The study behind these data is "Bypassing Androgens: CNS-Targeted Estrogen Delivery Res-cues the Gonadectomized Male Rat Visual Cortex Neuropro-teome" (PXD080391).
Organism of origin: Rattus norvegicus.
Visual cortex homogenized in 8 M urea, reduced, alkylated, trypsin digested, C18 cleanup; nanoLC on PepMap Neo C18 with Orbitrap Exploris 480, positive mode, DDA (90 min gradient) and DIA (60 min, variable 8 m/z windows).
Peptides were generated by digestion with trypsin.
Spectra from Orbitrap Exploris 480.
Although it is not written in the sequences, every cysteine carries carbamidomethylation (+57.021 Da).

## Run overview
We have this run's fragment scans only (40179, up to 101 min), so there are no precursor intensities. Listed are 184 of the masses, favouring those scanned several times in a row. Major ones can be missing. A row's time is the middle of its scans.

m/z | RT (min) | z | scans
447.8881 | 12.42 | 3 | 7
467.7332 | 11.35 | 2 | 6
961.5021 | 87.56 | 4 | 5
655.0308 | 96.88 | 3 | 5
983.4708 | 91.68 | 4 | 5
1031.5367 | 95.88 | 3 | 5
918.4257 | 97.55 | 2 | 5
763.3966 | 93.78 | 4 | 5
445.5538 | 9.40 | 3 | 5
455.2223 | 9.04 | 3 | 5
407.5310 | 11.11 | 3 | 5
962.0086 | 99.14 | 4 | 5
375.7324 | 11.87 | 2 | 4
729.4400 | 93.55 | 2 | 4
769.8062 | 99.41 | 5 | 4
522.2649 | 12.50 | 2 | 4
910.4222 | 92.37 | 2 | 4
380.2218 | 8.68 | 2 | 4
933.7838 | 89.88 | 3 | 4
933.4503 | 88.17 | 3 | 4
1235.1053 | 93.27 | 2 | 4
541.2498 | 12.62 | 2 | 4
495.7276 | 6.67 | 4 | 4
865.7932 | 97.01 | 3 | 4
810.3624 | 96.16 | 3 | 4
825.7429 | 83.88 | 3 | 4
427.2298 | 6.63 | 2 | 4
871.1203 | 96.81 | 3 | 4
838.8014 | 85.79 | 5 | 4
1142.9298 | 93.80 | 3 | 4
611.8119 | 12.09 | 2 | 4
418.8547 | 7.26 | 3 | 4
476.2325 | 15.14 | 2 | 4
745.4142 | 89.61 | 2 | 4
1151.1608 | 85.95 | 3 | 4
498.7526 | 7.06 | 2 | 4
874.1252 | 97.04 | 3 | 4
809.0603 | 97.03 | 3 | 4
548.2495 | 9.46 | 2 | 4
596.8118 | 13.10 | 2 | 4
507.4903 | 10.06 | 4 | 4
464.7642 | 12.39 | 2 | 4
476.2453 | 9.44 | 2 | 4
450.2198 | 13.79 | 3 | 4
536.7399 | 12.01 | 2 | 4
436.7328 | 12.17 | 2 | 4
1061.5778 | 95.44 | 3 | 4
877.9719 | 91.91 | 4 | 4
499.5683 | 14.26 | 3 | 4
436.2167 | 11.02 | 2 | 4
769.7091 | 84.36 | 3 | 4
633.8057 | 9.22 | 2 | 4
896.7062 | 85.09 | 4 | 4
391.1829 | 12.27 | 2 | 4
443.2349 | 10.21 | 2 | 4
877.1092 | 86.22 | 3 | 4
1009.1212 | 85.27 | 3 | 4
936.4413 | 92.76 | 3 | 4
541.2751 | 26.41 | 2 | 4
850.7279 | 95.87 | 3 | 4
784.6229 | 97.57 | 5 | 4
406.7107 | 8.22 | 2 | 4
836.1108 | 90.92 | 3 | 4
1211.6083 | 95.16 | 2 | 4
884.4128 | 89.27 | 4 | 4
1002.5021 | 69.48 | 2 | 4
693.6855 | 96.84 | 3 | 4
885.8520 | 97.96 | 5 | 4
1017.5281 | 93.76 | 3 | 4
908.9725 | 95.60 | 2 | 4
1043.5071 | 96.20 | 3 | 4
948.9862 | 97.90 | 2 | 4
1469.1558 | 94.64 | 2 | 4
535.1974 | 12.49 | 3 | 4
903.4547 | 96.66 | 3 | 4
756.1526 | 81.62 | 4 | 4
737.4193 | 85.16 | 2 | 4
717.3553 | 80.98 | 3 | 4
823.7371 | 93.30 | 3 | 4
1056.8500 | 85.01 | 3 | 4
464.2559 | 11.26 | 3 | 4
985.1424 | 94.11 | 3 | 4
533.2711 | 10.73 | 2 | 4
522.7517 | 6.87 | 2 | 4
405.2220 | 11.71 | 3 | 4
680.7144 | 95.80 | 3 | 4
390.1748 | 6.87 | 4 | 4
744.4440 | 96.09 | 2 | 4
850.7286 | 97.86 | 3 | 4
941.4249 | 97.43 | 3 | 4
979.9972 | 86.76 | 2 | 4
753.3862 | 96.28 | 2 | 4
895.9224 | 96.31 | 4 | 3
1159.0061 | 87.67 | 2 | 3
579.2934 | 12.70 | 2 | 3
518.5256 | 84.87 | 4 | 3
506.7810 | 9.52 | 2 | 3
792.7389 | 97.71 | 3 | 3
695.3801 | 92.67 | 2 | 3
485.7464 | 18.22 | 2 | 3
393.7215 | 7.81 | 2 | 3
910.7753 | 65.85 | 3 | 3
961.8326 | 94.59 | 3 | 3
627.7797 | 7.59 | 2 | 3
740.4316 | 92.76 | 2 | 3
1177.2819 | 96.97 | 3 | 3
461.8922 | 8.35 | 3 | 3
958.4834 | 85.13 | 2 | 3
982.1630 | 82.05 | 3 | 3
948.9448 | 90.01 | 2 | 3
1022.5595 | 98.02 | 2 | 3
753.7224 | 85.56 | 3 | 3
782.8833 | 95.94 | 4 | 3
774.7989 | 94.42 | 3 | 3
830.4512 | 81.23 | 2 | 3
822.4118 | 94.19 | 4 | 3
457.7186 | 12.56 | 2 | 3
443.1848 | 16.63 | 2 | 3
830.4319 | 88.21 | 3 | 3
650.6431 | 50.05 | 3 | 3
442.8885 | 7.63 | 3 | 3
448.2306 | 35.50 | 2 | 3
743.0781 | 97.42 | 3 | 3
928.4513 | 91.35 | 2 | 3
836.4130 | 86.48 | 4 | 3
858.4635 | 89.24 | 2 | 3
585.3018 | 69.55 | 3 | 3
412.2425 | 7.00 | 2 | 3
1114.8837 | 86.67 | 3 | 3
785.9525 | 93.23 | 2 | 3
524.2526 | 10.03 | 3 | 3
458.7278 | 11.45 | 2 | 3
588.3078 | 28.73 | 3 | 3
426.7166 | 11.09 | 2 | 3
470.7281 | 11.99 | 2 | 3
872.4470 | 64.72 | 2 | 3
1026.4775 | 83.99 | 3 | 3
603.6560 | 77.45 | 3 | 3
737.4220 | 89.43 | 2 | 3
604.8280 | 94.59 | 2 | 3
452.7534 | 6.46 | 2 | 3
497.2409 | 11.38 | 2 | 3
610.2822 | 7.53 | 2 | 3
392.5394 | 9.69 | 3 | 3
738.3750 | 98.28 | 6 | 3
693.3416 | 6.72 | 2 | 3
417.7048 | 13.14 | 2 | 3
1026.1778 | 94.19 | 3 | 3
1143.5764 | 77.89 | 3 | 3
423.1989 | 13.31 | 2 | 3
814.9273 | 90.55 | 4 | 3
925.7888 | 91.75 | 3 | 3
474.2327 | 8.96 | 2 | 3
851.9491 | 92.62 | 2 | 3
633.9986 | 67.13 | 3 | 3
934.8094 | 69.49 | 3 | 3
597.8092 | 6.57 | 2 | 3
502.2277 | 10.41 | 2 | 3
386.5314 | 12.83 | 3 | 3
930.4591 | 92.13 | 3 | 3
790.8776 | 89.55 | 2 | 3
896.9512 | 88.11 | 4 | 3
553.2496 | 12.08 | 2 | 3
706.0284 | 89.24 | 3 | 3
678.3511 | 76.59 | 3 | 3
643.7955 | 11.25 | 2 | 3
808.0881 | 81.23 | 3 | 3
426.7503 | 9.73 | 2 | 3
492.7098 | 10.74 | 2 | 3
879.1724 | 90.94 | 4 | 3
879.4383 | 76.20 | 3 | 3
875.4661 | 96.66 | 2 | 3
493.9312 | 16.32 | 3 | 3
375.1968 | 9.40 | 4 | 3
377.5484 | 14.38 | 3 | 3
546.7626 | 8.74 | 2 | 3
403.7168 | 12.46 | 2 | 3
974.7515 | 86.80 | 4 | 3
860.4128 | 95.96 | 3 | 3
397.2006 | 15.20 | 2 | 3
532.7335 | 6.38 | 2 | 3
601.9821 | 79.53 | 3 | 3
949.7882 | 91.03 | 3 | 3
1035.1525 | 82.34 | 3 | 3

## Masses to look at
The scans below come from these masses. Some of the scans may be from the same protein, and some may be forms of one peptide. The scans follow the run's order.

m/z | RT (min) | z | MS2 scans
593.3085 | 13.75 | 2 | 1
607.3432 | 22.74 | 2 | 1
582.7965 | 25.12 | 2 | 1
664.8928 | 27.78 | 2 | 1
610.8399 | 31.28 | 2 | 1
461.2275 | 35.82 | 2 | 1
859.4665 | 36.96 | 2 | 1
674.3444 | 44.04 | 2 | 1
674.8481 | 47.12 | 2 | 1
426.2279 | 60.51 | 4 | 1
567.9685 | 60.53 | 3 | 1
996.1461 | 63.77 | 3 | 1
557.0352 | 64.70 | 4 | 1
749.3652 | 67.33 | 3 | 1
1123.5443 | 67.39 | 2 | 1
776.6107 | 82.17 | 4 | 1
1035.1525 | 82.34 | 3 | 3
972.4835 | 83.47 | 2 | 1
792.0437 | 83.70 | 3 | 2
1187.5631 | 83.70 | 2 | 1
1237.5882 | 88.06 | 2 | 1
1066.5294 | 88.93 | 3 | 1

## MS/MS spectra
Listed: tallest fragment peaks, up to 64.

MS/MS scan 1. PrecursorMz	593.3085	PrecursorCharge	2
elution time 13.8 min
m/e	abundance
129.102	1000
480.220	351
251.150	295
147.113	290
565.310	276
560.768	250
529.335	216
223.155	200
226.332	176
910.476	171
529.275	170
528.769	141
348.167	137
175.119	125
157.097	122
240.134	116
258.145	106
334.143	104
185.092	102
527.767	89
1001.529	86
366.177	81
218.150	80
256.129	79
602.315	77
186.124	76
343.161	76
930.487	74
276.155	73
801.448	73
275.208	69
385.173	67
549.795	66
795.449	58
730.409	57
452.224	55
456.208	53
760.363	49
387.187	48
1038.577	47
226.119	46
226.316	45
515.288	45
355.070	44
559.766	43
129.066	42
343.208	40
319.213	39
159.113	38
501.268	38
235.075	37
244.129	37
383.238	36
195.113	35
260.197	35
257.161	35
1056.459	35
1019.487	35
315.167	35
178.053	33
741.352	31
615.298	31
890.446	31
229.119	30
What it could be: {"SPAEAKSPAEAK": "99%"}
Marked peaks: 147.11 -> y(1) +K; 218.15 -> y(2) +A; 515.29 -> y(5) +PAE; 602.32 -> y(6) +S; 730.41 -> y(7) +K; 801.45 -> y(8) +A; 930.49 -> y(9) +E; 1001.53 -> y(10) +A; 501.27 -> y(10) 2+; 549.80 -> y(11) 2+ +P; 185.09 -> b(2) +SP; 256.13 -> b(3) +A; 385.17 -> b(4) +E; 456.21 -> b(5) +A; 129.10 -> y(1)-H2O; 157.10 -> a(2)

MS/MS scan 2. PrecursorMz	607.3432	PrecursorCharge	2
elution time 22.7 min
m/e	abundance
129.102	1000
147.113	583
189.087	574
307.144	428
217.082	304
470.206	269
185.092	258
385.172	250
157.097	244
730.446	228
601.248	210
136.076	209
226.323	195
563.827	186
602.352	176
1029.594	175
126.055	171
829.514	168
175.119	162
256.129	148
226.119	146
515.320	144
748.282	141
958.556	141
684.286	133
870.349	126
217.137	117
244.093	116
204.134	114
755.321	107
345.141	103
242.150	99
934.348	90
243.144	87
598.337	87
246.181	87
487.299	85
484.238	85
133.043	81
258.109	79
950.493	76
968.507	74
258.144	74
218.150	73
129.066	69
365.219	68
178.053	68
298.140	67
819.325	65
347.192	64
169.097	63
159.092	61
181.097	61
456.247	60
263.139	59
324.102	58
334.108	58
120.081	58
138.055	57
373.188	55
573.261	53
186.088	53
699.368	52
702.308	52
What it could be: {"SPAEVKSPATVK": "99%"}
Marked peaks: 147.11 -> y(1) +K; 246.18 -> y(2) +V; 515.32 -> y(5) +PAT; 602.35 -> y(6) +S; 730.45 -> y(7) +K; 829.51 -> y(8) +V; 958.56 -> y(9) +E; 1029.59 -> y(10) +A; 563.83 -> y(11) 2+ +P; 185.09 -> b(2) +SP; 256.13 -> b(3) +A; 385.17 -> b(4) +E; 484.24 -> b(5) +V; 699.37 -> b(7) +KS; 968.51 -> b(10) +PAT; 129.10 -> y(1)-H2O; 950.49 -> b(10)-H2O; 157.10 -> a(2); 456.25 -> a(5); 598.34 -> prec-H2O 2+; 298.14 -> int. PAE
Likely also present: SENKNEGQDAM(+15.99)MYCK/3 at m/z 607.58, with 217.08 -> b(2); 307.14 -> y(2); 470.21 -> y(3); 573.26 -> b(5); 601.25 -> y(4); 702.31 -> b(6); 748.28 -> y(5); 819.33 -> y(6); 934.35 -> y(7)

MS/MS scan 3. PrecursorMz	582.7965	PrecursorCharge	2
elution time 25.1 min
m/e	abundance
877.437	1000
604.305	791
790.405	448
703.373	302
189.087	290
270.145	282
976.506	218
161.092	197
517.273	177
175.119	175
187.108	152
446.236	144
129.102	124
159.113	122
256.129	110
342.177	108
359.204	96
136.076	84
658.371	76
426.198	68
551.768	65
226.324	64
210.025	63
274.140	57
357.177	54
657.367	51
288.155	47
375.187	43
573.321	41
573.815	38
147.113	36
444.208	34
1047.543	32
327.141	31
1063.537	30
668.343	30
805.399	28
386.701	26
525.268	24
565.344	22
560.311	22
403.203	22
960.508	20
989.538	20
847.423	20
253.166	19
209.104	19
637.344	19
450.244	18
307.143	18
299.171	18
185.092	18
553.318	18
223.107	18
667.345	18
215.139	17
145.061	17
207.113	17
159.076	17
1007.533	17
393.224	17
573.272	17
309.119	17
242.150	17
What it could be: {"TSVSSVSASPSR": "99%"}
Marked peaks: 175.12 -> y(1) +R; 359.20 -> y(3) +PS; 446.24 -> y(4) +S; 517.27 -> y(5) +A; 604.31 -> y(6) +S; 703.37 -> y(7) +V; 790.41 -> y(8) +S; 877.44 -> y(9) +S; 976.51 -> y(10) +V; 1063.54 -> y(11) +S; 189.09 -> b(2) +TS; 288.16 -> b(3) +V; 375.19 -> b(4) +S; 342.18 -> y(3)-NH3; 386.70 -> y(8)-H2O 2+; 270.15 -> b(3)-H2O; 357.18 -> b(4)-H2O; 444.21 -> b(5)-H2O; 161.09 -> a(2); 159.08 -> int. SA; 159.11 -> int. SV-CO; 185.09 -> int. SP; 187.11 -> int. SV; 256.13 -> int. ASP; 274.14 -> int. SVS

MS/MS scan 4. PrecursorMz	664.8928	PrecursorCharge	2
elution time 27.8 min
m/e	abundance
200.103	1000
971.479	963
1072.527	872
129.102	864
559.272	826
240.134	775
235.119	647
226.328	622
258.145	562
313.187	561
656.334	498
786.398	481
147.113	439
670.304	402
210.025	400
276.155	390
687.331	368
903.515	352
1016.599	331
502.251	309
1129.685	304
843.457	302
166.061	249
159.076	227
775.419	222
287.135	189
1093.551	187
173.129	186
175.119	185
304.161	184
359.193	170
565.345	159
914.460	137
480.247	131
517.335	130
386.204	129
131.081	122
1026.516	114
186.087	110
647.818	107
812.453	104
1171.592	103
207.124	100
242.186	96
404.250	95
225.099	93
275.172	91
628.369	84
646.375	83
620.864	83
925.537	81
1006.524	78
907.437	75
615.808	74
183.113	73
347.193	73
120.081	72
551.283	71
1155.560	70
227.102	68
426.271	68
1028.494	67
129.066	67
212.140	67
What it could be: {"AQLLKEELKEK": "99%"}
Marked peaks: 147.11 -> y(1) +K; 276.16 -> y(2) +E; 404.25 -> y(3) +K; 517.34 -> y(4) +L; 646.38 -> y(5) +E; 775.42 -> y(6) +E; 903.52 -> y(7) +K; 1016.60 -> y(8) +L; 1129.69 -> y(9) +L; 565.35 -> y(9) 2+; 200.10 -> b(2) +AQ; 313.19 -> b(3) +L; 426.27 -> b(4) +L; 812.45 -> b(7) +KEE; 925.54 -> b(8) +L; 129.10 -> y(1)-H2O; 258.15 -> y(2)-H2O; 628.37 -> y(5)-H2O; 620.86 -> y(10)-NH3 2+
Likely also present: GTVTGQVQGPEEK/2 at m/z 665.34, with 159.08 -> b(2); 359.19 -> b(4); 502.25 -> y(4); 559.27 -> y(5); 687.33 -> y(6); 786.40 -> y(7); 914.46 -> y(8); 971.48 -> y(9); 1072.53 -> y(10); 1171.59 -> y(11)

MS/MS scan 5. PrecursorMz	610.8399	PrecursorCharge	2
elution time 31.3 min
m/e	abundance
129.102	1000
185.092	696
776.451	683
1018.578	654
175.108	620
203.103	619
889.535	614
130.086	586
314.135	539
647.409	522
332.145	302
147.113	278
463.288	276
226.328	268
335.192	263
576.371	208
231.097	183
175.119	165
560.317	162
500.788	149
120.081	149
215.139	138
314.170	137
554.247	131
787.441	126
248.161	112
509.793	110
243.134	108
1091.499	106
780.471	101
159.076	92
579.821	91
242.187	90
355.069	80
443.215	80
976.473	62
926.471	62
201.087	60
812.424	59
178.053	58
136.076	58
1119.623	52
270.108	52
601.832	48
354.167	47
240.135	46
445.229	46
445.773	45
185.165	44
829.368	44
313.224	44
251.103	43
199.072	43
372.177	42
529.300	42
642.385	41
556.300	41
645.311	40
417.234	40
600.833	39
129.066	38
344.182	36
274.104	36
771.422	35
What it could be: {"TTELEALKSTK": "99%"}
Marked peaks: 147.11 -> y(1) +K; 248.16 -> y(2) +T; 335.19 -> y(3) +S; 463.29 -> y(4) +K; 576.37 -> y(5) +L; 647.41 -> y(6) +A; 776.45 -> y(7) +E; 889.54 -> y(8) +L; 1018.58 -> y(9) +E; 509.79 -> y(9) 2+; 1119.62 -> y(10) +T; 560.32 -> y(10) 2+; 203.10 -> b(2) +TT; 332.15 -> b(3) +E; 445.23 -> b(4) +L; 645.31 -> b(6) +EA; 129.10 -> y(1)-H2O; 130.09 -> y(1)-NH3; 500.79 -> y(9)-H2O 2+; 185.09 -> b(2)-H2O; 314.14 -> b(3)-H2O; 175.11 -> a(2); 417.23 -> a(4); 601.83 -> prec-H2O 2+; 201.09 -> int. EA; 215.14 -> int. EL-CO; 231.10 -> int. TE; 242.19 -> int. LK; 243.13 -> int. EL; 313.22 -> int. ALK; 314.17 -> int. LEA; 344.18 -> int. TEL; 354.17 -> int. ELE-H2O; 372.18 -> int. ELE; 443.22 -> int. ELEA

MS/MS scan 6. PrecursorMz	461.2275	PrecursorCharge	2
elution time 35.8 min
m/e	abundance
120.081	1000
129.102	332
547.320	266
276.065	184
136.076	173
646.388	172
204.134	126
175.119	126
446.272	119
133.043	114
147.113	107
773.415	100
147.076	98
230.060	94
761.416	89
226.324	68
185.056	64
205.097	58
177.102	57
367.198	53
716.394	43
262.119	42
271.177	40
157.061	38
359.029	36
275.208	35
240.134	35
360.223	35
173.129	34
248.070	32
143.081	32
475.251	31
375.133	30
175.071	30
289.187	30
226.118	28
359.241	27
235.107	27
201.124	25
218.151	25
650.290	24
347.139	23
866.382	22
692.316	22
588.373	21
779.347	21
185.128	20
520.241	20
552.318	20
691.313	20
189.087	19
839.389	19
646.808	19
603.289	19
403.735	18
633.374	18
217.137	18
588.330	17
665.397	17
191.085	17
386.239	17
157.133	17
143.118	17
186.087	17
What it could be: {"CDVTSALR": "99%"}
Marked peaks: 175.12 -> y(1) +R; 359.24 -> y(3) +AL; 446.27 -> y(4) +S; 547.32 -> y(5) +T; 646.39 -> y(6) +V; 761.42 -> y(7) +D; 276.07 -> b(2) +CD; 375.13 -> b(3) +V; 271.18 -> y(2)-NH3; 133.04 -> a(1); 248.07 -> a(2); 347.14 -> a(3)

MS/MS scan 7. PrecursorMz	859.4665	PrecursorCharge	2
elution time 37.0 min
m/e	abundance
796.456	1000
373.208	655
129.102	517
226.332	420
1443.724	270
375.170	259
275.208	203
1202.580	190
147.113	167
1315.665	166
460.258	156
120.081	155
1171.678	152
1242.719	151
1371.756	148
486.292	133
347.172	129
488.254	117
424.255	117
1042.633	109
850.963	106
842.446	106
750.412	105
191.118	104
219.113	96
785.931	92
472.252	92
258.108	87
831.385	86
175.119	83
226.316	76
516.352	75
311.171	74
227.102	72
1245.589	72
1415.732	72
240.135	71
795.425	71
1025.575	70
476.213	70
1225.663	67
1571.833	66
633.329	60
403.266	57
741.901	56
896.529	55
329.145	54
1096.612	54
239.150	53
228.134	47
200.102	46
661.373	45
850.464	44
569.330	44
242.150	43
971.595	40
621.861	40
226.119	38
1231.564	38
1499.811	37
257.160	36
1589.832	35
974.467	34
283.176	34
What it could be: {"FAQEAEAARVELQKK": "99%"}
Marked peaks: 147.11 -> y(1) +K; 275.21 -> y(2) +K; 403.27 -> y(3) +Q; 516.35 -> y(4) +L; 971.60 -> y(8); 1042.63 -> y(9) +A; 1171.68 -> y(10) +E; 1242.72 -> y(11) +A; 621.86 -> y(11) 2+; 1371.76 -> y(12) +E; 1499.81 -> y(13) +Q; 750.41 -> y(13) 2+; 785.93 -> y(14) 2+ +A; 219.11 -> b(2) +FA; 347.17 -> b(3) +Q; 476.21 -> b(4) +E; 974.47 -> b(9); 1202.58 -> b(11) +VE; 1315.67 -> b(12) +L; 1443.72 -> b(13) +Q; 129.10 -> y(1)-H2O; 741.90 -> y(13)-NH3 2+; 191.12 -> a(2); 1415.73 -> a(13); 850.46 -> prec-H2O 2+; 329.15 -> int. AQE; 120.08 -> F immonium

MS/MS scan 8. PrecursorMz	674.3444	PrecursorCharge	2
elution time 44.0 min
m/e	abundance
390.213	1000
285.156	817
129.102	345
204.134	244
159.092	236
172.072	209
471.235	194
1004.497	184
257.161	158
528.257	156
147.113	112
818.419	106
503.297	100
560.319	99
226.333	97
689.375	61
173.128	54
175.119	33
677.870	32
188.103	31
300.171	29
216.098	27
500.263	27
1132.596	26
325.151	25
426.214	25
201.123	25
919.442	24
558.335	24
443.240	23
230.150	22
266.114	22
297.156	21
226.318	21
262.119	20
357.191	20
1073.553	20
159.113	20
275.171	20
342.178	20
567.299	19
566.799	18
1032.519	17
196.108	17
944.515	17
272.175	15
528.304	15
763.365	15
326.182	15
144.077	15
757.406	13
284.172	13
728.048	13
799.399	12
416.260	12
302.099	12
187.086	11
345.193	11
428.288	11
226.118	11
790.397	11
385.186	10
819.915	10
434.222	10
What it could be: {"NTKWEMAAQLR": "99%"}
Marked peaks: 175.12 -> y(1) +R; 416.26 -> y(3) +QL; 558.34 -> y(5) +AA; 689.38 -> y(6) +M; 345.19 -> y(6) 2+; 818.42 -> y(7) +E; 1004.50 -> y(8) +W; 1132.60 -> y(9) +K; 566.80 -> y(9) 2+; 216.10 -> b(2) +NT; 326.18 -> b(3)-H2O; 188.10 -> a(2); 159.09 -> W immonium; 567.30 -> y(9) 2+ M+1

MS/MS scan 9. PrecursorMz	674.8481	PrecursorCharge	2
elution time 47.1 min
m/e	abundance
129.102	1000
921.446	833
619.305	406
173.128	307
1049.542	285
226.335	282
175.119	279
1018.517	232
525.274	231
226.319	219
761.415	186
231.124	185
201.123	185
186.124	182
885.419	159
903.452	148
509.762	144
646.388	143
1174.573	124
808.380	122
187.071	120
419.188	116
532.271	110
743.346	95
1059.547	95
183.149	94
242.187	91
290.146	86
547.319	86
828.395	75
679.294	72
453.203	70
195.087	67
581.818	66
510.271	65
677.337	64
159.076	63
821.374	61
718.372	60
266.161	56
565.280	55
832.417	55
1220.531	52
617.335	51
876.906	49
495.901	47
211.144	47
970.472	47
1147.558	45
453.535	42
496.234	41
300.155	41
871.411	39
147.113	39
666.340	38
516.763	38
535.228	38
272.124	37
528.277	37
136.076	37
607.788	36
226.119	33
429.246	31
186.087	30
Compared with scan 6, the neutral mass is about 427.24 Da heavier. Shared peaks include that scan's y(1), y(5), y(6) and y(7).
What it could be: {"DALKCDVTSALR": "99%"}
Marked peaks: 175.12 -> y(1) +R; 547.32 -> y(5); 646.39 -> y(6) +V; 761.42 -> y(7) +D; 921.45 -> y(8) +C; 1049.54 -> y(9) +K; 525.27 -> y(9) 2+; 581.82 -> y(10) 2+ +L; 617.34 -> y(11) 2+ +A; 187.07 -> b(2) +DA; 300.16 -> b(3) +L; 1174.57 -> b(11); 429.25 -> y(4)-NH3; 516.76 -> y(9)-NH3 2+; 885.42 -> b(8)-H2O; 159.08 -> a(2); 666.34 -> prec-NH3 2+
Likely also present: SLEPLMEMNKR/2 at m/z 674.34, with 201.12 -> b(2); 677.34 -> y(5); 808.38 -> y(6); 1018.52 -> y(8); 1147.56 -> y(9)

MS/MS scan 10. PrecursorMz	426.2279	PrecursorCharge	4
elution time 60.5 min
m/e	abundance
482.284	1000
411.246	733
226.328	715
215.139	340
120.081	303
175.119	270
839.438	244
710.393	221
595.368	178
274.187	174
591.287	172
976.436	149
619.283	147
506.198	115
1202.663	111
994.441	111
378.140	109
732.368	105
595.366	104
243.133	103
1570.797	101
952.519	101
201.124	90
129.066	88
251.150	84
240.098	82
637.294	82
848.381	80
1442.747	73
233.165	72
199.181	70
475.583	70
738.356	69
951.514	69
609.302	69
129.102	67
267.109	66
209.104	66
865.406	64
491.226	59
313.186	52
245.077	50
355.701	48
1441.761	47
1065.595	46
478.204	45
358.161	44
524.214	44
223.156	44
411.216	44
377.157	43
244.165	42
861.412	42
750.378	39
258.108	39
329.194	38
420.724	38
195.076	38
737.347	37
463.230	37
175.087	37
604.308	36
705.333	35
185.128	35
What it could be: {"LEQEHLLEDIAHVR": "99%"}
Marked peaks: 175.12 -> y(1) +R; 274.19 -> y(2) +V; 411.25 -> y(3) +H; 482.28 -> y(4) +A; 595.37 -> y(5) +I; 710.39 -> y(6) +D; 355.70 -> y(6) 2+; 839.44 -> y(7) +E; 952.52 -> y(8) +L; 1065.60 -> y(9) +L; 1202.66 -> y(10) +H; 243.13 -> b(2) +LE; 637.29 -> b(5) +QEH; 750.38 -> b(6) +L; 411.22 -> y(7)-H2O 2+; 1441.76 -> y(12)-H2O; 1442.75 -> y(12)-NH3; 1570.80 -> y(13)-H2O; 619.28 -> b(5)-H2O; 732.37 -> b(6)-H2O; 215.14 -> a(2); 609.30 -> a(5); 185.13 -> int. IA; 209.10 -> int. AH; 223.16 -> int. HL-CO; 240.10 -> int. EQ-H2O; 245.08 -> int. ED; 251.15 -> int. HL; 258.11 -> int. EQ; 267.11 -> int. EH; 358.16 -> int. LED; 524.21 -> int. EQEH

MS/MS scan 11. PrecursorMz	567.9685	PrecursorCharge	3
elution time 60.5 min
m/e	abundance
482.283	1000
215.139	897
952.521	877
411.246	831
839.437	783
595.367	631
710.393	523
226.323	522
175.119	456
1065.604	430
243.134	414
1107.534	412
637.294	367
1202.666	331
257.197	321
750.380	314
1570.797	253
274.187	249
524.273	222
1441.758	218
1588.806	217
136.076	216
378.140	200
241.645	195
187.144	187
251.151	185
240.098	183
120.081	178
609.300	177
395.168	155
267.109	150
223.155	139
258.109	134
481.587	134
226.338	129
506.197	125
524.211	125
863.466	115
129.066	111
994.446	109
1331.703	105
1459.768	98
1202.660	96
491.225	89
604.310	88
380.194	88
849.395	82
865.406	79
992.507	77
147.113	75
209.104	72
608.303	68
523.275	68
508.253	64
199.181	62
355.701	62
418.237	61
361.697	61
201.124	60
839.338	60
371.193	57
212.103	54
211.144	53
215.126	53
The same neutral mass as scan 10, in a different charge state and at about the same time. The peaks in common include scan 10's y(4), y(5), y(6), y(6) 2+, y(7), y(8), y(9) and y(10).
What it could be: {"LEQEHLLEDIAHVR": "99%"}
Marked peaks: 175.12 -> y(1) +R; 274.19 -> y(2) +V; 411.25 -> y(3) +H; 482.28 -> y(4) +A; 241.65 -> y(4) 2+; 595.37 -> y(5) +I; 710.39 -> y(6) +D; 355.70 -> y(6) 2+; 839.44 -> y(7) +E; 952.52 -> y(8) +L; 1065.60 -> y(9) +L; 1202.67 -> y(10) +H; 1331.70 -> y(11) +E; 1459.77 -> y(12) +Q; 1588.81 -> y(13) +E; 243.13 -> b(2) +LE; 371.19 -> b(3) +Q; 637.29 -> b(5) +EH; 750.38 -> b(6) +L; 863.47 -> b(7) +L; 992.51 -> b(8) +E; 1107.53 -> b(9) +D; 1441.76 -> y(12)-H2O; 1570.80 -> y(13)-H2O; 215.14 -> a(2); 609.30 -> a(5); 209.10 -> int. AH; 223.16 -> int. HL-CO; 240.10 -> int. EQ-H2O; 251.15 -> int. HL; 258.11 -> int. EQ; 267.11 -> int. EH; 380.19 -> int. EHL; 395.17 -> int. QEH; 508.25 -> int. QEHL; 524.21 -> int. EQEH

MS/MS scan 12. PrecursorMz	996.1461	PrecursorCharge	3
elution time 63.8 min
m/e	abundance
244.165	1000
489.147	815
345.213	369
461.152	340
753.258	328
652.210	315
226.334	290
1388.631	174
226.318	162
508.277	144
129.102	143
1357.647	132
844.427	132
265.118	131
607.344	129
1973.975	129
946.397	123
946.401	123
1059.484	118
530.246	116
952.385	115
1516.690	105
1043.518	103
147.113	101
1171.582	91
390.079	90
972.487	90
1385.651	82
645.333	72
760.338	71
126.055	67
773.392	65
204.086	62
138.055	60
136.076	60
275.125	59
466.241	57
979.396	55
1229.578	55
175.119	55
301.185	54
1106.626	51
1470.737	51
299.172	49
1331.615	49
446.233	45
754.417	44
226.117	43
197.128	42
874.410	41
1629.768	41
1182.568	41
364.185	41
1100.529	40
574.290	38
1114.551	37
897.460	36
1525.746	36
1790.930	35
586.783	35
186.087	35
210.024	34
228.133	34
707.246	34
What it could be: {"HHQEEVGELLGQIQGCGAAQAQAQAEAR": "99%"}
Marked peaks: 175.12 -> y(1) +R; 446.23 -> y(4) +AEA; 574.29 -> y(5) +Q; 645.33 -> y(6) +A; 773.39 -> y(7) +Q; 844.43 -> y(8) +A; 972.49 -> y(9) +Q; 1043.52 -> y(10) +A; 1114.55 -> y(11) +A; 1171.58 -> y(12) +G; 1331.62 -> y(13) +C; 1388.63 -> y(14) +G; 1516.69 -> y(15) +Q; 1629.77 -> y(16) +I; 275.13 -> b(2) +HH; 760.34 -> b(6); 946.40 -> b(8) +GE; 1059.48 -> b(9) +L; 530.25 -> b(9) 2+; 586.78 -> b(10) 2+ +L; 1229.58 -> b(11) +G; 1357.65 -> b(12) +Q; 1470.74 -> b(13) +I; 299.17 -> int. LGQ

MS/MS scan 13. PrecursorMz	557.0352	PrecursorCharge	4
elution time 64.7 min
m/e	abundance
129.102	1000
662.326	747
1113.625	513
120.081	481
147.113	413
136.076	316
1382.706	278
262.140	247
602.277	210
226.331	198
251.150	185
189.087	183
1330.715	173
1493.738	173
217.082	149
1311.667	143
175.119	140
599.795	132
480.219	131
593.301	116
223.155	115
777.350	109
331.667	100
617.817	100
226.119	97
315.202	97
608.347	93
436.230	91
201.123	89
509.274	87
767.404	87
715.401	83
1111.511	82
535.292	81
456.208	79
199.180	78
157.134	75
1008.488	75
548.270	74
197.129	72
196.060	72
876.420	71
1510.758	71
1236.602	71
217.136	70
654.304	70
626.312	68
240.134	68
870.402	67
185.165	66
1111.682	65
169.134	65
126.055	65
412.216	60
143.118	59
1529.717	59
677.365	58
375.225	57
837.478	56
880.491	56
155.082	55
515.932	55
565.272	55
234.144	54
What it could be: {"SEKEQLQALNDRFAGYIDK": "99%"}
Marked peaks: 147.11 -> y(1) +K; 262.14 -> y(2) +D; 375.23 -> y(3) +I; 599.80 -> y(10) 2+; 1311.67 -> y(11) +L; 1382.71 -> y(12) +A; 1510.76 -> y(13) +Q; 217.08 -> b(2) +SE; 602.28 -> b(5) +KEQ; 129.10 -> y(1)-H2O; 1493.74 -> y(13)-NH3; 456.21 -> b(4)-H2O; 189.09 -> a(2); 120.08 -> F immonium; 136.08 -> Y immonium

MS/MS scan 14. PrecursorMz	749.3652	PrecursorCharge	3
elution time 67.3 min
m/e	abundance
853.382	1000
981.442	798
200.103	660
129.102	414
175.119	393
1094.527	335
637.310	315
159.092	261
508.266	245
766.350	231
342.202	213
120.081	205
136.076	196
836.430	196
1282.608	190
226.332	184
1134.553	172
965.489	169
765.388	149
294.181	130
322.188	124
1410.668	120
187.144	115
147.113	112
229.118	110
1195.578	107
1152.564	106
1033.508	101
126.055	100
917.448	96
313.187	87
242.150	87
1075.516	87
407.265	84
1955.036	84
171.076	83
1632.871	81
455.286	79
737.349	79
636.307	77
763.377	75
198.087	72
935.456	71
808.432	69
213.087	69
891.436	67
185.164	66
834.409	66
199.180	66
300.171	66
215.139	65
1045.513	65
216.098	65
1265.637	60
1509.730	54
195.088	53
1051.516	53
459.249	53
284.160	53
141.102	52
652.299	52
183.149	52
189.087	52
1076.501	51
What it could be: {"AQLEGHTVQSTLQSEEWFR": "99%"}
Marked peaks: 175.12 -> y(1) +R; 322.19 -> y(2) +F; 508.27 -> y(3) +W; 637.31 -> y(4) +E; 766.35 -> y(5) +E; 853.38 -> y(6) +S; 981.44 -> y(7) +Q; 1094.53 -> y(8) +L; 1195.58 -> y(9) +T; 1282.61 -> y(10) +S; 1410.67 -> y(11) +Q; 1509.73 -> y(12) +V; 200.10 -> b(2) +AQ; 313.19 -> b(3) +L; 636.31 -> b(6) +EGH; 836.43 -> b(8) +TV; 1051.52 -> b(10) +QS; 1152.56 -> b(11) +T; 1265.64 -> b(12) +L; 1033.51 -> b(10)-H2O; 1134.55 -> b(11)-H2O; 808.43 -> a(8); 171.08 -> int. ST-H2O; 187.14 -> int. TL-CO; 189.09 -> int. ST; 195.09 -> int. GH; 198.09 -> int. QS-H2O; 215.14 -> int. TL; 216.10 -> int. QS; 242.15 -> int. QL; 120.08 -> F immonium; 159.09 -> W immonium

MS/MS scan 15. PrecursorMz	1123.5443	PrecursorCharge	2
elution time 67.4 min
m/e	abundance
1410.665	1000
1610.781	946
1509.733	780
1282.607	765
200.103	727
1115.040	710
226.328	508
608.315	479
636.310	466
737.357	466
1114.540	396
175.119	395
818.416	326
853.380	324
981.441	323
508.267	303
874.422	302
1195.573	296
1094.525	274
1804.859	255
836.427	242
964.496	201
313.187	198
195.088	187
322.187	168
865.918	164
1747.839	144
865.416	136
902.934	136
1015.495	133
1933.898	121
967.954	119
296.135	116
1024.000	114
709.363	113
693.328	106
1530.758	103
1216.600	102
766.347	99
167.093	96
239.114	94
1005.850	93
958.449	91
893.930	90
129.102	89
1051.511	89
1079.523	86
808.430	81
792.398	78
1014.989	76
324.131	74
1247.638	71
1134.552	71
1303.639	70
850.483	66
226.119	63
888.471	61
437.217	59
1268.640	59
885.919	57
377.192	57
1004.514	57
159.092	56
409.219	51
The same neutral mass as scan 14, in a different charge state and at about the same time. The peaks in common include scan 14's y(5), y(6), y(7), y(8), y(9), y(10), y(11) and y(12).
What it could be: {"AQLEGHTVQSTLQSEEWFR": "99%"}
Marked peaks: 175.12 -> y(1) +R; 322.19 -> y(2) +F; 508.27 -> y(3) +W; 766.35 -> y(5) +EE; 853.38 -> y(6) +S; 981.44 -> y(7) +Q; 1094.53 -> y(8) +L; 1195.57 -> y(9) +T; 1282.61 -> y(10) +S; 1410.67 -> y(11) +Q; 1509.73 -> y(12) +V; 1610.78 -> y(13) +T; 1747.84 -> y(14) +H; 874.42 -> y(14) 2+; 1804.86 -> y(15) +G; 902.93 -> y(15) 2+; 1933.90 -> y(16) +E; 1024.00 -> y(17) 2+ +L; 200.10 -> b(2) +AQ; 313.19 -> b(3) +L; 636.31 -> b(6) +EGH; 737.36 -> b(7) +T; 836.43 -> b(8) +V; 1051.51 -> b(10) +QS; 865.42 -> y(14)-H2O 2+; 893.93 -> y(15)-H2O 2+; 958.45 -> y(16)-H2O 2+; 1014.99 -> y(17)-H2O 2+; 818.42 -> b(8)-H2O; 1134.55 -> b(11)-H2O; 1247.64 -> b(12)-H2O; 608.32 -> a(6); 709.36 -> a(7); 808.43 -> a(8); 1114.54 -> prec-H2O 2+; 1115.04 -> prec-NH3 2+; 167.09 -> int. GH-CO; 195.09 -> int. GH; 239.11 -> int. HT; 296.14 -> int. GHT; 324.13 -> int. EGH; 437.22 -> int. LEGH; 159.09 -> W immonium; 865.92 -> y(14)-H2O 2+ M+1; 1015.50 -> y(17)-H2O 2+ M+1

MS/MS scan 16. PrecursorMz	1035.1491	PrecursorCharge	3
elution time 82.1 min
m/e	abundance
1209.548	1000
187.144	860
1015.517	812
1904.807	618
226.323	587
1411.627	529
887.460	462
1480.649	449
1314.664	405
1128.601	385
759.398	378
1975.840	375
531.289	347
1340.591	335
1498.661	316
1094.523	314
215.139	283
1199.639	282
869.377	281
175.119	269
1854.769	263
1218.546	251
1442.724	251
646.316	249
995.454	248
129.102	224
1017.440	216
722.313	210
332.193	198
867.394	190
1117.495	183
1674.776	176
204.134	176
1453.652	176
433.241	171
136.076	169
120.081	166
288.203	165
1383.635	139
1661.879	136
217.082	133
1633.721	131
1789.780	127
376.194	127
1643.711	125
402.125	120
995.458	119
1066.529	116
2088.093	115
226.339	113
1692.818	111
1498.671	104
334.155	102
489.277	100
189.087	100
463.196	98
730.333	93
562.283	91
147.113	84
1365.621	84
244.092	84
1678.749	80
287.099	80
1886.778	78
What it could be: {"SELEDRHQVDMASYQDAIQQLDNELR": "99%"}
Marked peaks: 175.12 -> y(1) +R; 288.20 -> y(2) +L; 531.29 -> y(4) +NE; 646.32 -> y(5) +D; 759.40 -> y(6) +L; 887.46 -> y(7) +Q; 1015.52 -> y(8) +Q; 1128.60 -> y(9) +I; 1199.64 -> y(10) +A; 1314.66 -> y(11) +D; 1442.72 -> y(12) +Q; 1692.82 -> y(14) +SY; 217.08 -> b(2) +SE; 730.33 -> b(6); 867.39 -> b(7) +H; 995.45 -> b(8) +Q; 1094.52 -> b(9) +V; 1209.55 -> b(10) +D; 1340.59 -> b(11) +M; 1411.63 -> b(12) +A; 1498.66 -> b(13) +S; 1789.78 -> b(15) +YQ; 1904.81 -> b(16) +D; 1975.84 -> b(17) +A; 1480.65 -> b(13)-H2O; 1643.71 -> b(14)-H2O; 189.09 -> a(2); 1066.53 -> a(9); 1383.64 -> a(12); 244.09 -> int. QD; 136.08 -> Y immonium

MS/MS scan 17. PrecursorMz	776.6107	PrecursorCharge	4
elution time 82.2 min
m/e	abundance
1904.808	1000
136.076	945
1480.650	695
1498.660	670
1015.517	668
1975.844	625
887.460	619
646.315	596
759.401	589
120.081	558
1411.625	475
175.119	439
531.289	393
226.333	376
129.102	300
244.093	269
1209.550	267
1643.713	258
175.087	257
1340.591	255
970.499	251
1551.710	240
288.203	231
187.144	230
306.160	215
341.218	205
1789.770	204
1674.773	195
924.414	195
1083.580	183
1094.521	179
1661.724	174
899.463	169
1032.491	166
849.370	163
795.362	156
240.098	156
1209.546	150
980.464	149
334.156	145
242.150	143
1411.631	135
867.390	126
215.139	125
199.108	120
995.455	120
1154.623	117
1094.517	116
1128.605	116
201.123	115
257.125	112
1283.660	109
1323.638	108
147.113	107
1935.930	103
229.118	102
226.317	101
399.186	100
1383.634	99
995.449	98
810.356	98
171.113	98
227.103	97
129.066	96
The same neutral mass as scan 16, at another charge and at about the same time. Shared peaks include scan 16's y(1), y(2), y(4), y(5), y(6), y(7), y(8) and y(9).
What it could be: {"SELEDRHQVDMASYQDAIQQLDNELR": "90%"}
Marked peaks: 175.12 -> y(1) +R; 288.20 -> y(2) +L; 531.29 -> y(4) +NE; 646.32 -> y(5) +D; 759.40 -> y(6) +L; 887.46 -> y(7) +Q; 1015.52 -> y(8) +Q; 1128.61 -> y(9) +I; 867.39 -> b(7); 995.46 -> b(8) +Q; 1094.52 -> b(9) +V; 1209.55 -> b(10) +D; 1340.59 -> b(11) +M; 1411.63 -> b(12) +A; 1498.66 -> b(13) +S; 1661.72 -> b(14) +Y; 1789.77 -> b(15) +Q; 1904.81 -> b(16) +D; 1975.84 -> b(17) +A; 1480.65 -> b(13)-H2O; 1643.71 -> b(14)-H2O; 1383.63 -> a(12); 201.12 -> int. LD-CO; 229.12 -> int. LD; 242.15 -> int. IQ; 244.09 -> int. QD; 257.13 -> int. QQ; 136.08 -> Y immonium

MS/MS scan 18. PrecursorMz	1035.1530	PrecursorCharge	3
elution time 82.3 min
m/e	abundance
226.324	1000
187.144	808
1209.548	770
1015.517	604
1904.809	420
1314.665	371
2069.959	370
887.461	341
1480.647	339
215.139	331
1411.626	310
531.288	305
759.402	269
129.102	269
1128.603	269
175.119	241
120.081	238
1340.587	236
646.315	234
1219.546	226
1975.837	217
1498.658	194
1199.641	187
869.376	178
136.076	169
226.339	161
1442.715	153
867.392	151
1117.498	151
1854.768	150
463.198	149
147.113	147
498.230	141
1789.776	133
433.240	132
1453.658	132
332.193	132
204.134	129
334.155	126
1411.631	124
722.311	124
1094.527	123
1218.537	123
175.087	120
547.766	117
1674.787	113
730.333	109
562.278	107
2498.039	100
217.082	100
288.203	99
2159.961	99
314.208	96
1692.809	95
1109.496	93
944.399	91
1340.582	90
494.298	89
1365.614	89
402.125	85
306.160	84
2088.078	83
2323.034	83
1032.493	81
Same precursor as scan 16 and at about the same time. The peaks in common include that scan's y(6), y(7), y(8), y(9), y(10), y(11), y(12) and y(14).
What it could be: {"SELEDRHQVDMASYQDAIQQLDNELR": "99%"}
Marked peaks: 175.12 -> y(1) +R; 288.20 -> y(2) +L; 531.29 -> y(4) +NE; 646.32 -> y(5) +D; 759.40 -> y(6) +L; 887.46 -> y(7) +Q; 1015.52 -> y(8) +Q; 1128.60 -> y(9) +I; 1199.64 -> y(10) +A; 1314.67 -> y(11) +D; 1442.72 -> y(12) +Q; 1692.81 -> y(14) +SY; 217.08 -> b(2) +SE; 730.33 -> b(6); 867.39 -> b(7) +H; 498.23 -> b(8) 2+ +Q; 1094.53 -> b(9) +V; 547.77 -> b(9) 2+; 1209.55 -> b(10) +D; 1340.59 -> b(11) +M; 1411.63 -> b(12) +A; 1498.66 -> b(13) +S; 1789.78 -> b(15) +YQ; 1904.81 -> b(16) +D; 1975.84 -> b(17) +A; 1674.79 -> y(14)-H2O; 1480.65 -> b(13)-H2O; 944.40 -> b(16)-NH3 2+; 136.08 -> Y immonium

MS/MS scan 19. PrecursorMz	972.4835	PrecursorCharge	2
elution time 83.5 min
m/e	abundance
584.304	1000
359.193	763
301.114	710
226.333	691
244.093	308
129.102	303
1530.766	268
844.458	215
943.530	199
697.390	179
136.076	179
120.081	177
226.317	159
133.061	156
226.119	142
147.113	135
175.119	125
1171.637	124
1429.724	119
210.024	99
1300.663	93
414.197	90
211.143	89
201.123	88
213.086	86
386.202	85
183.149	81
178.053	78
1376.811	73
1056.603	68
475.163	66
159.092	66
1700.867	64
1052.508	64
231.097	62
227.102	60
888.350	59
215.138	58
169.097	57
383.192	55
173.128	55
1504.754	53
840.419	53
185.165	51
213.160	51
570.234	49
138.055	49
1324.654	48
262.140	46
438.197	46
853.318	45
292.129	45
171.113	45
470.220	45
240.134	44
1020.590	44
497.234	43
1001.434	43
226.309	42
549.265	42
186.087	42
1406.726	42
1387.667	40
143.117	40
What it could be: {"DQGLTEEDIVFLPQPDK": "99%"}
Marked peaks: 147.11 -> y(1) +K; 262.14 -> y(2) +D; 359.19 -> y(3) +P; 584.30 -> y(5) +PQ; 697.39 -> y(6) +L; 844.46 -> y(7) +F; 943.53 -> y(8) +V; 1056.60 -> y(9) +I; 1171.64 -> y(10) +D; 1300.66 -> y(11) +E; 1429.72 -> y(12) +E; 1530.77 -> y(13) +T; 1700.87 -> y(15) +GL; 244.09 -> b(2) +DQ; 301.11 -> b(3) +G; 414.20 -> b(4) +L; 888.35 -> b(8); 1001.43 -> b(9) +I; 129.10 -> y(1)-H2O; 470.22 -> y(4)-NH3; 497.23 -> b(5)-H2O; 386.20 -> a(4); 143.12 -> int. GL-CO; 171.11 -> int. GL; 183.15 -> int. LP-CO; 185.17 -> int. IV-CO; 186.09 -> int. QG; 211.14 -> int. LP; 213.09 -> int. PD; 213.16 -> int. IV; 215.14 -> int. LT; 226.12 -> int. PQ; 231.10 -> int. TE; 438.20 -> int. PQPD; 120.08 -> F immonium

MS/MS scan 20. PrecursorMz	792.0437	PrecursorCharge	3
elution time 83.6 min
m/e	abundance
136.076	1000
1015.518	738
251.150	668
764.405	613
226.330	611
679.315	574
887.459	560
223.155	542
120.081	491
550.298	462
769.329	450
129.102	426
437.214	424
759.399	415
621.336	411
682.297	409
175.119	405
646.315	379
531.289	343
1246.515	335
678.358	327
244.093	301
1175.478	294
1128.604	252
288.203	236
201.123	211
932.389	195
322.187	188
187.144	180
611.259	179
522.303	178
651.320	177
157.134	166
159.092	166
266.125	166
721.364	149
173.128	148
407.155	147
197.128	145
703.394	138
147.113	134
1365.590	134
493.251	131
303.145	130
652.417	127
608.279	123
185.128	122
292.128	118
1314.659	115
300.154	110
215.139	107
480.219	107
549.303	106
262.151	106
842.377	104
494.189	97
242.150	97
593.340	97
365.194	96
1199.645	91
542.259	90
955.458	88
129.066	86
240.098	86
Compared with scan 17, the neutral mass is about 729.30 Da lighter. Recurring here: scan 17's y(1), y(2), y(4), y(5), y(6), y(7), y(8) and y(9). Shifted by that mass: that scan's b(16) to 1175.48 (b(10) here), b(17) to 1246.52 (b(11) here).
What it could be: {"HQVDMASYQDAIQQLDNELR": "99%"}
Marked peaks: 175.12 -> y(1) +R; 288.20 -> y(2) +L; 531.29 -> y(4) +NE; 646.32 -> y(5) +D; 759.40 -> y(6) +L; 887.46 -> y(7) +Q; 1015.52 -> y(8) +Q; 1128.60 -> y(9) +I; 1199.65 -> y(10) +A; 1314.66 -> y(11) +D; 266.13 -> b(2) +HQ; 365.19 -> b(3) +V; 480.22 -> b(4) +D; 611.26 -> b(5) +M; 682.30 -> b(6) +A; 769.33 -> b(7) +S; 932.39 -> b(8) +Y; 1175.48 -> b(10) +QD; 1246.52 -> b(11) +A; 157.13 -> int. AI-CO; 185.13 -> int. AI; 242.15 -> int. IQ; 244.09 -> int. QD; 292.13 -> int. YQ; 300.15 -> int. DAI; 407.16 -> int. YQD; 494.19 -> int. SYQD; 136.08 -> Y immonium

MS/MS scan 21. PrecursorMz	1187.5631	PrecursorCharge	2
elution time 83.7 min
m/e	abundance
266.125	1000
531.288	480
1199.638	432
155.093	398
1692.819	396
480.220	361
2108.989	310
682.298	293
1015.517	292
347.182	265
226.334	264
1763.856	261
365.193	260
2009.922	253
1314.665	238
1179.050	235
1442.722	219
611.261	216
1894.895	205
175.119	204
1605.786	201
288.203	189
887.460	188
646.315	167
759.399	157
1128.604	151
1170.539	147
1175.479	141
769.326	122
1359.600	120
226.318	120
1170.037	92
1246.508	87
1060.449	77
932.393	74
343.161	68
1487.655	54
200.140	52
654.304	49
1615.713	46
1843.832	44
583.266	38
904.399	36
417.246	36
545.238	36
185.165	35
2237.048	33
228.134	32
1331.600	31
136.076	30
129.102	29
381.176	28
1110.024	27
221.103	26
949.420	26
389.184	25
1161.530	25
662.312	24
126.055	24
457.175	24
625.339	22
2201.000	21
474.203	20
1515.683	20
The same neutral mass as scan 20, at another charge and at about the same time. The peaks in common include scan 20's y(4), y(5), y(6), y(7), y(8), y(9), y(10) and y(11).
What it could be: {"HQVDMASYQDAIQQLDNELR": "99%"}
Marked peaks: 175.12 -> y(1) +R; 288.20 -> y(2) +L; 417.25 -> y(3) +E; 531.29 -> y(4) +N; 646.32 -> y(5) +D; 759.40 -> y(6) +L; 887.46 -> y(7) +Q; 1015.52 -> y(8) +Q; 1128.60 -> y(9) +I; 1199.64 -> y(10) +A; 1314.67 -> y(11) +D; 1442.72 -> y(12) +Q; 1605.79 -> y(13) +Y; 1692.82 -> y(14) +S; 1763.86 -> y(15) +A; 1894.90 -> y(16) +M; 2009.92 -> y(17) +D; 2108.99 -> y(18) +V; 2237.05 -> y(19) +Q; 266.13 -> b(2) +HQ; 365.19 -> b(3) +V; 480.22 -> b(4) +D; 611.26 -> b(5) +M; 682.30 -> b(6) +A; 769.33 -> b(7) +S; 932.39 -> b(8) +Y; 1060.45 -> b(9) +Q; 1175.48 -> b(10) +D; 1246.51 -> b(11) +A; 1359.60 -> b(12) +I; 1487.66 -> b(13) +Q; 1615.71 -> b(14) +Q; 1843.83 -> b(16) +LD; 1110.02 -> y(19)-H2O 2+; 347.18 -> b(3)-H2O; 583.27 -> a(5); 654.30 -> a(6); 904.40 -> a(8); 1331.60 -> a(12); 1179.05 -> prec-NH3 2+; 200.14 -> int. QV-CO; 228.13 -> int. QV; 343.16 -> int. QVD; 474.20 -> int. QVDM; 136.08 -> Y immonium

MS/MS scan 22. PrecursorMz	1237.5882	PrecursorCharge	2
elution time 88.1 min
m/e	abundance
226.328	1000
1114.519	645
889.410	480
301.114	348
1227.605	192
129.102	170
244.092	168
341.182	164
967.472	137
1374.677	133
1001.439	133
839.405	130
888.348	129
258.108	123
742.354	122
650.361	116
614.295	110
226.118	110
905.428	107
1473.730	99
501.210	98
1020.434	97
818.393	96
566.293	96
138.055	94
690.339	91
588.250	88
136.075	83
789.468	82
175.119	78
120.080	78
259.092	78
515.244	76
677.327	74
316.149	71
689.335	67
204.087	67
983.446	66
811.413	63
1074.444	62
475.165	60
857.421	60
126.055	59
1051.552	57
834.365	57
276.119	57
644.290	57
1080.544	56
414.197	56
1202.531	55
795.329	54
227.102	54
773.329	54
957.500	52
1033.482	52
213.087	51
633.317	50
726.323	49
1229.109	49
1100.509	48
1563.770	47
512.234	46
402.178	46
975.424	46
Relative to scan 19, this peptide measures about 530.21 Da heavier. Shared peaks include that scan's b(2), b(3), b(4), b(8) and b(9). Moved by the same mass: that scan's y(1) to 677.33 (y(5) here), y(3) to 889.41 (y(7) here), y(5) to 1114.52 (y(9) here), y(6) to 1227.61 (y(10) here), y(7) to 1374.68 (y(11) here).
What it could be: {"DQGLTEEDIVFLPQPDKCIQE": "99%"}
Marked peaks: 276.12 -> y(2) +QE; 677.33 -> y(5) +KCI; 889.41 -> y(7) +PD; 1114.52 -> y(9) +PQ; 1227.61 -> y(10) +L; 1374.68 -> y(11) +F; 1473.73 -> y(12) +V; 244.09 -> b(2) +DQ; 301.11 -> b(3) +G; 414.20 -> b(4) +L; 515.24 -> b(5) +T; 644.29 -> b(6) +E; 773.33 -> b(7) +E; 888.35 -> b(8) +D; 1001.44 -> b(9) +I; 1100.51 -> b(10) +V; 258.11 -> y(2)-H2O; 259.09 -> y(2)-NH3; 213.09 -> int. PD; 226.12 -> int. PQ; 341.18 -> int. PDK; 402.18 -> int. CIQ; 475.17 -> int. TEED; 501.21 -> int. PDKC; 566.29 -> int. PQPDK; 614.30 -> int. PDKCI; 726.32 -> int. PQPDKC; 742.35 -> int. PDKCIQ; 120.08 -> F immonium

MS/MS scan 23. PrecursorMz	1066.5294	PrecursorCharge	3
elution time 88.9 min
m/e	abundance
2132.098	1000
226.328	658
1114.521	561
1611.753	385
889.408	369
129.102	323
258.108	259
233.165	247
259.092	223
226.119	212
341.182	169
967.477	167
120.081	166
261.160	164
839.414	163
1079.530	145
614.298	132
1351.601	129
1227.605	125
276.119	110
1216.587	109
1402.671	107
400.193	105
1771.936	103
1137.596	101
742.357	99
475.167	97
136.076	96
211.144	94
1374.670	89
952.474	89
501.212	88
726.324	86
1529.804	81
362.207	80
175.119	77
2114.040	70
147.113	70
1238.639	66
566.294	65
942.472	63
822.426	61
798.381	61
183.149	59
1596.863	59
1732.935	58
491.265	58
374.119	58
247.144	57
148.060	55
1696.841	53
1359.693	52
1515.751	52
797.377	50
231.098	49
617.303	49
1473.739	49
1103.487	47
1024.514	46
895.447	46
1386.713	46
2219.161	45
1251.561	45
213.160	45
Against scan 22, the neutral mass is about 723.40 Da heavier. Shared peaks include that scan's y(2), y(7), y(9), y(10), y(11) and y(12). Shifted by that mass: scan 22's b(3) to 1024.51 (b(9) here), b(4) to 1137.60 (b(10) here), b(5) to 1238.64 (b(11) here), b(8) to 1611.75 (b(14) here).
What it could be: {"FITFSKDQGLTEEDIVFLPQPDKCIQE": "99%"}
Marked peaks: 148.06 -> y(1) +E; 276.12 -> y(2) +Q; 889.41 -> y(7); 1114.52 -> y(9) +PQ; 1227.61 -> y(10) +L; 1374.67 -> y(11) +F; 1473.74 -> y(12) +V; 261.16 -> b(2) +FI; 362.21 -> b(3) +T; 1024.51 -> b(9); 1137.60 -> b(10) +L; 1238.64 -> b(11) +T; 1611.75 -> b(14) +EED; 258.11 -> y(2)-H2O; 259.09 -> y(2)-NH3; 491.27 -> b(4)-H2O; 797.38 -> b(14)-H2O 2+; 233.17 -> a(2); 183.15 -> int. LP-CO; 211.14 -> int. LP; 213.16 -> int. IV; 226.12 -> int. PQ; 231.10 -> int. TE; 247.14 -> int. VF; 341.18 -> int. PDK; 374.12 -> int. EED; 475.17 -> int. TEED; 501.21 -> int. PDKC; 566.29 -> int. PQPDK; 614.30 -> int. PDKCI; 726.32 -> int. PQPDKC; 742.36 -> int. PDKCIQ; 120.08 -> F immonium

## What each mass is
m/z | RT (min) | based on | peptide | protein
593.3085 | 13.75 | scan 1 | SPAEAKSPAEAK | Nefh
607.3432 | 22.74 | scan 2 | SPAEVKSPATVK | Nefh
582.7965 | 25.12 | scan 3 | TSVSSVSASPSR | Nefh
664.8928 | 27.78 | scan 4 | AQLLKEELKEK | Ptgds
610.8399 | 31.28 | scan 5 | TTELEALKSTK | Nefh
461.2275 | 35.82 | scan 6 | CDVTSALR | Nefh
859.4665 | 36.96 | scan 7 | FAQEAEAARVELQKK | Nefh
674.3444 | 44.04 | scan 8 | NTKWEMAAQLR | Nefh
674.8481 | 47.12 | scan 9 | DALKCDVTSALR | Nefh
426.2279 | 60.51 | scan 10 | LEQEHLLEDIAHVR | Nefh
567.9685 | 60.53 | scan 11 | LEQEHLLEDIAHVR | Nefh
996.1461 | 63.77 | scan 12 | HHQEEVGELLGQIQGCGAAQAQAQAEAR | Nefh
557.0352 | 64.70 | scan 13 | SEKEQLQALNDRFAGYIDK | Nefh
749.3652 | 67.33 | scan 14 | AQLEGHTVQSTLQSEEWFR | Nefh
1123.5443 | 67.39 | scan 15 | AQLEGHTVQSTLQSEEWFR | Nefh
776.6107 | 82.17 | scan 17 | SELEDRHQVDMASYQDAIQQLDNELR | Nefh
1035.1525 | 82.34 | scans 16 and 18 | SELEDRHQVDMASYQDAIQQLDNELR | Nefh
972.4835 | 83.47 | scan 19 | DQGLTEEDIVFLPQPDK | Ptgds
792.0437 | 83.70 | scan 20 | HQVDMASYQDAIQQLDNELR | Nefh
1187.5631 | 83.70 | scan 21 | HQVDMASYQDAIQQLDNELR | Nefh
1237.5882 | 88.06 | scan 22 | DQGLTEEDIVFLPQPDKCIQE | Ptgds
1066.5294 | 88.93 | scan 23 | FITFSKDQGLTEEDIVFLPQPDKCIQE | Ptgds

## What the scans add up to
- Scans 1, 2, 3, 5, 6, 7, 8, 9, 10, 11, 12, 13, 14, 15, 16, 17, 18, 20 and 21: 14 peptides of Neurofilament heavy polypeptide (Nefh, P16884). These scans cover residues 53-64, 93-111, 165-178, 201-215, 229-268, 272-290, 325-335, 343-379, 516-527 and 582-593 of its 1072 residues.
- Scans 4, 19, 22 and 23: 4 peptides of Prostaglandin-H2 D-isomerase (Ptgds, P22057). These scans cover residues 152-189 of its 189 residues.